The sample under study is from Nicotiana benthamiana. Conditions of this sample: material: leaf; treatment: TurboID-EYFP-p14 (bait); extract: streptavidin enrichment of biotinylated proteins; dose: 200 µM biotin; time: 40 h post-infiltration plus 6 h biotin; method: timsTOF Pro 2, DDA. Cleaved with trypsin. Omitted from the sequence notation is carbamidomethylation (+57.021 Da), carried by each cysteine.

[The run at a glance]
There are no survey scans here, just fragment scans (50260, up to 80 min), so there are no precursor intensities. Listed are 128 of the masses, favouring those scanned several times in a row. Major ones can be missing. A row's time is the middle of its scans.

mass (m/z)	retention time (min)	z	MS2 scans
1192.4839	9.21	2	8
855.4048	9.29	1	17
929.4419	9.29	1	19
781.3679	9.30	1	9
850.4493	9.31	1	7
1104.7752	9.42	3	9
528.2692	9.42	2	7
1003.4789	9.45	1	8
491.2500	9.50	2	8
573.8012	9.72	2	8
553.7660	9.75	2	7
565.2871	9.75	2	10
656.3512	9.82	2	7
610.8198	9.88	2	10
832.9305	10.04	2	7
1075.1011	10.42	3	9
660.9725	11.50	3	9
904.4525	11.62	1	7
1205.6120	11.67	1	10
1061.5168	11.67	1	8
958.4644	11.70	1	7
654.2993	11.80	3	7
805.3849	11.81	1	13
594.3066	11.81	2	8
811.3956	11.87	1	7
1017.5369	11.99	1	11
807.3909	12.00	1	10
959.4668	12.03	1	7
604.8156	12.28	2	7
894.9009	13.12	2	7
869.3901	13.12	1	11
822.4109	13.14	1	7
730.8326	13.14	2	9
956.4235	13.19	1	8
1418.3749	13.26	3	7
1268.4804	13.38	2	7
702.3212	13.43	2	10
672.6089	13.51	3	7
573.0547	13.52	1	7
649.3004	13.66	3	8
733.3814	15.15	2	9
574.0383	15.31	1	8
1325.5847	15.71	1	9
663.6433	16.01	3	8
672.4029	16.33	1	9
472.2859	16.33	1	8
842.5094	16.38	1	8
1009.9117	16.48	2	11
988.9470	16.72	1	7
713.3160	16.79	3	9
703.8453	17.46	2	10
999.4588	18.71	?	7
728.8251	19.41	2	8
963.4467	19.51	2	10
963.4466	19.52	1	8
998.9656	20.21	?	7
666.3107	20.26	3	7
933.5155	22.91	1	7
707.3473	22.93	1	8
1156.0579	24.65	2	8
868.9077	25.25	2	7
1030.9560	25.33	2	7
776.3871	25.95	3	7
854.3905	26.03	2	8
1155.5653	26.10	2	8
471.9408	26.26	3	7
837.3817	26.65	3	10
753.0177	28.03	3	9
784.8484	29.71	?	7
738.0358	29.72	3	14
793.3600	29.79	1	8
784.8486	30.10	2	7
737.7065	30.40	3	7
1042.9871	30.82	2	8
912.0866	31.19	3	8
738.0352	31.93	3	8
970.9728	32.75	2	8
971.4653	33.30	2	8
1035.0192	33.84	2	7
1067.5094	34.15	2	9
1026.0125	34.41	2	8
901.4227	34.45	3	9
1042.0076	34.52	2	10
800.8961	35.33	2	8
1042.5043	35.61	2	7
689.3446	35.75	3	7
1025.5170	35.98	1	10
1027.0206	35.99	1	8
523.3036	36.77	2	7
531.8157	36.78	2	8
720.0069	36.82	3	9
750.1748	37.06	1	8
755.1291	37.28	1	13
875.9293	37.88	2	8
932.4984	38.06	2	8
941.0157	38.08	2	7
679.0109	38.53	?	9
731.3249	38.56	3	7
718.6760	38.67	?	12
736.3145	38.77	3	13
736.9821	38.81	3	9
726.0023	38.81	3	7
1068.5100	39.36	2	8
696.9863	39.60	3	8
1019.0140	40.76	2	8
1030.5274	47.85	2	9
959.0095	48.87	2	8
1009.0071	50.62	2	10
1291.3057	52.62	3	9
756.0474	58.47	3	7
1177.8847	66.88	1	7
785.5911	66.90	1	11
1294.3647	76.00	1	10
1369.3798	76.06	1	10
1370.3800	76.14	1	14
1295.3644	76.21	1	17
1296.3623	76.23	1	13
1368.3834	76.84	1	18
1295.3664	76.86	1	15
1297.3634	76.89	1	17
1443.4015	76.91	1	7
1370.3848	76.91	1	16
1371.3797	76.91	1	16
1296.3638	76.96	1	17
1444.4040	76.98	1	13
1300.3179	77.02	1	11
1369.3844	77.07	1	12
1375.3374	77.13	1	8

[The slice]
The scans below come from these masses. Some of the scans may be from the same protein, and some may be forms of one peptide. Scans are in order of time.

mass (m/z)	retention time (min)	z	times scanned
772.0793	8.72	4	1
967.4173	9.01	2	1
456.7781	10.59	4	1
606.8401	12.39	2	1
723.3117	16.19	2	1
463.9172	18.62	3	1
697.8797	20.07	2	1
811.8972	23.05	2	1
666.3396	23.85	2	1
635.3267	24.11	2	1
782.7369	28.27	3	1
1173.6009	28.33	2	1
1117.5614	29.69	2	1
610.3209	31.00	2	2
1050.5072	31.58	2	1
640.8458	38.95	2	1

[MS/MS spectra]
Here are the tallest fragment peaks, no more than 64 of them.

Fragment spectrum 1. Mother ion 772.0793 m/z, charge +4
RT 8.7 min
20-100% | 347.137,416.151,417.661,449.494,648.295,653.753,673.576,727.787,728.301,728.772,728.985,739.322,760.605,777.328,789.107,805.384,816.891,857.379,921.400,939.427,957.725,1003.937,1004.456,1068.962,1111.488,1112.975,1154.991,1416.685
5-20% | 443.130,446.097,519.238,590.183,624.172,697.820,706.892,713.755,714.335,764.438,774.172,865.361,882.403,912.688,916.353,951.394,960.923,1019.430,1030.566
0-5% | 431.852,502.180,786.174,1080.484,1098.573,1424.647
Shortlist:
#1 KESSSEESSEEDESEEEEDEKPSKTPK (prob. 0.90)
Assignments: y12 1416.685, y19++ 1111.488, b7 777.328, b6 648.295, b12-H2O++ 653.753, y14++ 816.891, y20++ 1154.991, b5 519.238, b9 951.394

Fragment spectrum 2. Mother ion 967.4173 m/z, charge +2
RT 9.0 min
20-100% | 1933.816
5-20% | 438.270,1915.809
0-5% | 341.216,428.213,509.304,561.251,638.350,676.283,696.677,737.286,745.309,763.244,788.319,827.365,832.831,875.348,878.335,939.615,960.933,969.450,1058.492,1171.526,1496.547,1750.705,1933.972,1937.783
Shortlist:
#1 LASSSDDSDSSEDEAPPPK (prob. 0.99)
Assignments: precursor 1933.816, y4 438.270, y9 969.450, b7 676.283, y17++ 875.348, y5 509.304, b15 1496.547, y3 341.216, b5-H2O 428.213, b6 561.251, y6 638.350, y15++ 788.319, b9 878.335

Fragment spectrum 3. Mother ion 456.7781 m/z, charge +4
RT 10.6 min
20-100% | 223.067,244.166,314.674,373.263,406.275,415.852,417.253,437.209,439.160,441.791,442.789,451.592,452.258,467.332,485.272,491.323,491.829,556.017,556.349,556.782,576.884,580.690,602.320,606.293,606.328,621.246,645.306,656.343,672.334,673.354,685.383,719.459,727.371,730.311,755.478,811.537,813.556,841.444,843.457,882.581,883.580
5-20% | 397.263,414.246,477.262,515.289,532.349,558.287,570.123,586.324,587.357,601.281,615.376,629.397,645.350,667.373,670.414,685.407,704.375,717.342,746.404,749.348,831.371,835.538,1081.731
Shortlist:
#1 SATKVDAAVVAPTKPLKK (prob. 0.90)
Assignments: y16+++ iso1 556.349, b7 673.354, y16+++ 556.017, y7++ 406.275, y8++ 441.791, b13++ 606.328, y9++ iso1 491.829, y9++ 491.323, b9 843.457, y8 882.581, y7 811.537, b6 602.320, y4-H2O 467.332, b8-NH3 727.371, y10-NH3++ 532.349, y7-H2O++ 397.263

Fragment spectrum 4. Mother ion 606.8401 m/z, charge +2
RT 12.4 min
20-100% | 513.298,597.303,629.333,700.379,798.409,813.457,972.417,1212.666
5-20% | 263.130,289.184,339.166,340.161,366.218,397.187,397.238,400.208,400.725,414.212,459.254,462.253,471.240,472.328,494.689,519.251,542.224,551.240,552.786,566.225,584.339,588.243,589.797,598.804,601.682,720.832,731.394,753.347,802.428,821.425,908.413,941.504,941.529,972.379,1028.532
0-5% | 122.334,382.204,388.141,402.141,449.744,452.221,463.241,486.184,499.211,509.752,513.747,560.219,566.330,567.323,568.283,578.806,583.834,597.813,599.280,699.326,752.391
Shortlist:
#1 AISQLAPTQQR (prob. 0.99)
Assignments: y6 700.379, y5 629.333, precursor 1212.666, y7 813.457, b5 513.298, b6 584.339, y9 1028.532, y8 941.504, y3-NH3 414.212, y8-H2O++ 462.253, b6-H2O 566.330, b6-NH3 567.323, b4-H2O 382.204

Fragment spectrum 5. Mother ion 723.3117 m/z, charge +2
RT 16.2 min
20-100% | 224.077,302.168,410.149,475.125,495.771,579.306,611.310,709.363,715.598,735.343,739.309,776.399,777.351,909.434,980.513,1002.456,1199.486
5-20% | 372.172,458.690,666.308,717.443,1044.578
Shortlist: unknown

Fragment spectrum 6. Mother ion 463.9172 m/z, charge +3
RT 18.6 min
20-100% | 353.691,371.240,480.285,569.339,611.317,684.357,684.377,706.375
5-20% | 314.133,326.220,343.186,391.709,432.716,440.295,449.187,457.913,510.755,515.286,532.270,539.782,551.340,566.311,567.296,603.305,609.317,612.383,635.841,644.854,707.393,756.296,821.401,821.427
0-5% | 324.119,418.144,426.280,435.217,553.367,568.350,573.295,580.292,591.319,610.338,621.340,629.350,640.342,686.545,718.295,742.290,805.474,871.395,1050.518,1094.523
Shortlist:
#1 TRIPTDPEGYIK (prob. 0.99)
Assignments: y6 706.375, b5 569.339, y4 480.285, y6++ 353.691, b3 371.240, precursor-H2O+++ 457.913, y5 609.317, internal PTD 314.133, y11-H2O++ 635.841, y7 821.401, y11++ 644.854, y5-H2O 591.319

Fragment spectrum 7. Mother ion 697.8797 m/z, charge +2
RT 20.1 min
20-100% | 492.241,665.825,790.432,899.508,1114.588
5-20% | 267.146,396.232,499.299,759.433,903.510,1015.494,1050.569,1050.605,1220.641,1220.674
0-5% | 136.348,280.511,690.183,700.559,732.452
Shortlist:
#1 SSAVFLPHGPGAVR (prob. 0.45)
#2 SSAVFIPHGPGAVR (prob. 0.45)
The sequence fits with Ile and with Leu.
Assignments (best match): y8 790.432, b5 492.241, y10 1050.569, y5 499.299, b13 1220.641, y9 903.510, y12 1220.674

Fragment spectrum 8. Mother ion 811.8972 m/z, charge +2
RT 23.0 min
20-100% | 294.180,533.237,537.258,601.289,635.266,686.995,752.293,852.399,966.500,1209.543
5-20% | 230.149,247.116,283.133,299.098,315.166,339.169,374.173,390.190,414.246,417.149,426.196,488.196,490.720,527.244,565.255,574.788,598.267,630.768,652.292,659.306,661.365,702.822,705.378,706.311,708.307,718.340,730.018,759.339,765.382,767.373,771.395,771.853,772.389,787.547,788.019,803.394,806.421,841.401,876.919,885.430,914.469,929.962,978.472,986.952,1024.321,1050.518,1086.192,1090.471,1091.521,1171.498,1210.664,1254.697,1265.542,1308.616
Shortlist:
#1 GIGSVDEISIDSSTSR (prob. 0.90)
Assignments: y8 852.399, y6-NH3 635.266, y5 537.258, y11 1209.543, y6 652.292, b8 771.395, precursor-NH3++ 803.394, y14-NH3++ 718.340, y7 765.382, y12 1308.616, b4 315.166

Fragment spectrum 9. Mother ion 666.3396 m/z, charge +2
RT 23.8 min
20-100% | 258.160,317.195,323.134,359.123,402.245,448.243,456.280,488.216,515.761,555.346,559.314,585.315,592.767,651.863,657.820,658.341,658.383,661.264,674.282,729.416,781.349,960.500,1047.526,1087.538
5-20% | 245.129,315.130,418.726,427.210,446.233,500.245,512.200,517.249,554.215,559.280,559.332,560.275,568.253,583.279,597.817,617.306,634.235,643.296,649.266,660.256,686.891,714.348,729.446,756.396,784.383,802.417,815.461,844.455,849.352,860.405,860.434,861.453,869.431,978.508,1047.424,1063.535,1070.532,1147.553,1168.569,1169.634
Shortlist:
#1 LMNEDAVLEAAR (prob. 0.99)
Assignments: y7 729.416, y5 559.314, y10 1087.538, b6 674.282, y6 658.383, b4 488.216, y3 317.195, precursor-NH3++ 657.820, y4 446.233, b2 245.129, y8 844.455, y10-NH3 1070.532

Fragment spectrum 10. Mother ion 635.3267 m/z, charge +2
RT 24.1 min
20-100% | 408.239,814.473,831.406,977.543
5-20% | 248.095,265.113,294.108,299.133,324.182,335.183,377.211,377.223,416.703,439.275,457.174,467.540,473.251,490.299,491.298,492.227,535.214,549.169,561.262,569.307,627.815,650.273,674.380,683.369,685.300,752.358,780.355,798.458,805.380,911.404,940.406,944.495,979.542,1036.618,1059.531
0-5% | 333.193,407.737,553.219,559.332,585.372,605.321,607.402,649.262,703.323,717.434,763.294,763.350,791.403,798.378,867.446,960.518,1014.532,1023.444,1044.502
Shortlist:
#1 EYYPNIITTR (prob. 0.99)
Assignments: y7 814.473, y8 977.543, y4 490.299, a2 265.113, b6 780.355, y3 377.211, b4-H2O 535.214, a6 752.358, y5-H2O 585.372, b5-H2O 649.262, b4 553.219, y7++ 407.737, y8-NH3 960.518, y6 717.434

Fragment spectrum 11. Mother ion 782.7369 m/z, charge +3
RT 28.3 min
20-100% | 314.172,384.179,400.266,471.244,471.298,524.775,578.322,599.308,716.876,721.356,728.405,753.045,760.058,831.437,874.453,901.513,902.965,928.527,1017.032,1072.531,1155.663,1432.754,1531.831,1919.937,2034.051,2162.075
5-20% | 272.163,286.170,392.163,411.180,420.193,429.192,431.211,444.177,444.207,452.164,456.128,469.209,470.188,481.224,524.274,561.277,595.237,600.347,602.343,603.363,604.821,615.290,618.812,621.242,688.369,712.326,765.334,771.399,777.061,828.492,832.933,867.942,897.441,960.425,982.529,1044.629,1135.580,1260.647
Shortlist:
#1 ALELDGSEVGGYNLTVQEAKPR (prob. 0.99)
Assignments: y14 1531.831, y18 1919.937, y20 2162.075, y6 728.405, y8 928.527, y13++ 716.876, y17++ 902.965, y3 400.266, y10 1155.663, y10++ 578.322, y4 471.298, internal LELD 471.244, y20-H2O++ 1072.531, b6 599.308, y13 1432.754, y16++ 874.453, y19++ 1017.032, b3 314.172, precursor-NH3+++ 777.061, y12++ 688.369, y5 600.347, b5-H2O 524.274

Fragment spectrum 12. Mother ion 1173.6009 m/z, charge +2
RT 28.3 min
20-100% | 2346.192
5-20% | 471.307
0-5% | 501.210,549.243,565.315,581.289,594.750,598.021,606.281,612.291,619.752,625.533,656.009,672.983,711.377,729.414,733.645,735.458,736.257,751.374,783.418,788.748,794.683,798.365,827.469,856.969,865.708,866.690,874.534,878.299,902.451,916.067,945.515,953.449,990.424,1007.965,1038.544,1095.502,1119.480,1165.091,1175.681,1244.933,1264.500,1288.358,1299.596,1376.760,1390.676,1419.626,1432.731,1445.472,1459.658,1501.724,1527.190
Shortlist:
#1 ALELDGSEVGGYNLTVQEAKPR (prob. 0.60)
#2 other (prob. 0.40)
Assignments: precursor 2346.192, y4 471.307, precursor-NH3++ 1165.091, y6-NH3 711.377, b10-H2O 953.449, y7 827.469, b6-H2O 581.289, y13 1432.731, b15-H2O 1501.724

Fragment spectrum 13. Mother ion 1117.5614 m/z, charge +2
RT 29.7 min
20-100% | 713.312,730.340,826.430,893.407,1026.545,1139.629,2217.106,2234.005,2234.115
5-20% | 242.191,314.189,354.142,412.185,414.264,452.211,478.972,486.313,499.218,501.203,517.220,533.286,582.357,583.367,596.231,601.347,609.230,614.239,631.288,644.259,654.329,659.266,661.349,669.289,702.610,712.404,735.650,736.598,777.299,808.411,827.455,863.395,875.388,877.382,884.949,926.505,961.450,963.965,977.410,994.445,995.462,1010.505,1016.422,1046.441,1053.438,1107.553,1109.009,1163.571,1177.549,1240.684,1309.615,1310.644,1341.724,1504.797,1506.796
Shortlist:
#1 VDTNSNVYTTITVDEPAPGLK (prob. 0.99)
Assignments: precursor 2234.115, y10 1026.545, b7-NH3 713.312, b8 893.407, b7 730.340, y8 826.430, y11 1139.629, y4 414.264, b12 1309.615, y13 1341.724, y12 1240.684, b6-NH3 614.239, b8-H2O 875.388, y6 582.357, b4-H2O 412.185, y19++ 1010.505, b9-NH3 977.410, y8-H2O 808.411, y14 1504.797, b5-H2O 499.218, b5 517.220, b9 994.445

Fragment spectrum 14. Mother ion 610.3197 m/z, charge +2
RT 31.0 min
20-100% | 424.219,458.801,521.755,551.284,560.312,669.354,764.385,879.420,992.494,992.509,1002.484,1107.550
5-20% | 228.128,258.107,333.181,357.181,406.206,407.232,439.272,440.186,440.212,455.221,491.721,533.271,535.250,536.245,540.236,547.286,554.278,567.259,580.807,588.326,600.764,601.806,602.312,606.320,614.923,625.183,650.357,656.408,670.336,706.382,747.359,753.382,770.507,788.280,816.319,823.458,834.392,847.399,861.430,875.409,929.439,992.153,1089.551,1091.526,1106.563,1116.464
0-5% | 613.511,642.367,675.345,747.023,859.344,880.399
Shortlist:
#1 LNLDNVFEQK (prob. 0.99)
Assignments: y8 992.509, y7 879.420, y6 764.385, y4 551.284, b6 669.354, precursor-NH3++ iso1 602.312, precursor-NH3++ 601.806, y6-NH3 747.359, y4-H2O 533.271, y7++ 440.212, y5 650.357, y9 1106.563

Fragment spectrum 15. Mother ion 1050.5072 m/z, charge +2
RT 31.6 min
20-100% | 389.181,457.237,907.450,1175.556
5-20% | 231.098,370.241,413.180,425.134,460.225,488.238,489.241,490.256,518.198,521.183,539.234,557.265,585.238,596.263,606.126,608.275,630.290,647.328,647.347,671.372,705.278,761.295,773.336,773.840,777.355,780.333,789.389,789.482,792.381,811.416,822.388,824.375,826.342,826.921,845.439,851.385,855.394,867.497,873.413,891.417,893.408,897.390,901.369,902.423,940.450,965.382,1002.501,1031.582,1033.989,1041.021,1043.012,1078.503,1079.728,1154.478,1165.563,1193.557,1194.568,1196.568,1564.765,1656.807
Shortlist: no confident match

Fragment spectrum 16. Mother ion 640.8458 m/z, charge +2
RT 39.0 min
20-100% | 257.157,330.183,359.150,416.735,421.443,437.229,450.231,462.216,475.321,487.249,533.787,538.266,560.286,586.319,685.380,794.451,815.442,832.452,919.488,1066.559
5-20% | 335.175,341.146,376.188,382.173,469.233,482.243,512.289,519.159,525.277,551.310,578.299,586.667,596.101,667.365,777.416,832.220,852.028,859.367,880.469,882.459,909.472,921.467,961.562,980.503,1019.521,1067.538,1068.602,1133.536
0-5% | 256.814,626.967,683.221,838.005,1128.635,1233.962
Shortlist:
#1 TIFSFVVPDQK (prob. 0.99)
Assignments: y5 586.319, y4 487.249, y9 1066.559, y8 919.488, b7 794.451, y6 685.380, y7-NH3 815.442, y7 832.452, y9++ 533.787, y7++ 416.735, y9-NH3++ 525.277, internal PDQ 341.146, y4-H2O 469.233, b5-H2O 578.299, internal FSF 382.173, y6-H2O 667.365

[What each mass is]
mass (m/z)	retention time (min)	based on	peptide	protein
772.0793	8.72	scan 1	KESSSEESSEEDESEEEEDEKPSKTPK	Uncharacterized protein LOC107776783 isoform X1 (A0AC58SW38)
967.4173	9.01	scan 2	LASSSDDSDSSEDEAPPPK	Uncharacterized protein LOC107776783 isoform X1 (A0AC58SW38)
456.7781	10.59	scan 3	SATKVDAAVVAPTKPLKK	Uncharacterized protein LOC107776783 isoform X1 (A0AC58SW38)
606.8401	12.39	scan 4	AISQLAPTQQR	Uncharacterized protein LOC104235712 (A0A1U7XAE1)
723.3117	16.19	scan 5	unknown	-
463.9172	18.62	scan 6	TRIPTDPEGYIK	Uncharacterized protein LOC107776783 isoform X1 (A0AC58SW38)
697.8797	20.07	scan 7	SSAVFLPHGPGAVR (I or L uncertain)	Hypersensitive-induced response protein 1-like (A0A1U7VYI0)
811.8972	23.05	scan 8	GIGSVDEISIDSSTSR	Uncharacterized protein LOC104235712 (A0A1U7XAE1)
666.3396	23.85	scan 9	LMNEDAVLEAAR	biotin synthase (A0A1S4BLA4)
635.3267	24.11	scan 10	EYYPNIITTR	biotin synthase (A0A1S4BLA4)
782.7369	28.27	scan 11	ALELDGSEVGGYNLTVQEAKPR	Uncharacterized protein LOC107776783 isoform X1 (A0AC58SW38)
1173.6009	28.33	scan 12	ALELDGSEVGGYNLTVQEAKPR (uncertain)	Uncharacterized protein LOC107776783 isoform X1 (A0AC58SW38), if the peptide is right
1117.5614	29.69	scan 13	VDTNSNVYTTITVDEPAPGLK	Voltage-dependent anion-selective channel protein (A0A1U7YF52)
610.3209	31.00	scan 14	LNLDNVFEQK	a variant or close relative of Hypersensitive-induced response protein 1-like (A0A1U7VYI0)
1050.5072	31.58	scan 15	unknown	-
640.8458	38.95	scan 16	TIFSFVVPDQK	Voltage-dependent anion-selective channel protein (A0A1U7YF52)

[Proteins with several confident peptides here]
- Scans 1, 2, 3, 6 and 11: 5 peptides of Uncharacterized protein LOC107776783 isoform X1 (LOC107776783, A0AC58SW38, Nicotiana tabacum). These scans cover residues 8-25, 102-120, 307-333, 496-507 and 525-546 of its 638 residues. Scan 12 may belong here too.
- Scans 4 and 8: 2 peptides of Uncharacterized protein LOC104235712 (LOC104235712, A0A1U7XAE1, Nicotiana sylvestris). These scans cover residues 91-106 and 772-782 of its 1230 residues.
- Scans 7 and 14: 2 peptides of Hypersensitive-induced response protein 1-like (LOC104223153, A0A1U7VYI0, Nicotiana sylvestris) or of its close relatives.
- Scans 9 and 10: 2 peptides of biotin synthase (LOC107809497, A0A1S4BLA4, Nicotiana tabacum). These scans cover residues 116-127 and 202-211 of its 376 residues.
- Scans 13 and 16: 2 peptides of Voltage-dependent anion-selective channel protein (LOC104244196, A0A1U7YF52, Nicotiana sylvestris). These scans cover residues 71-102 of its 276 residues.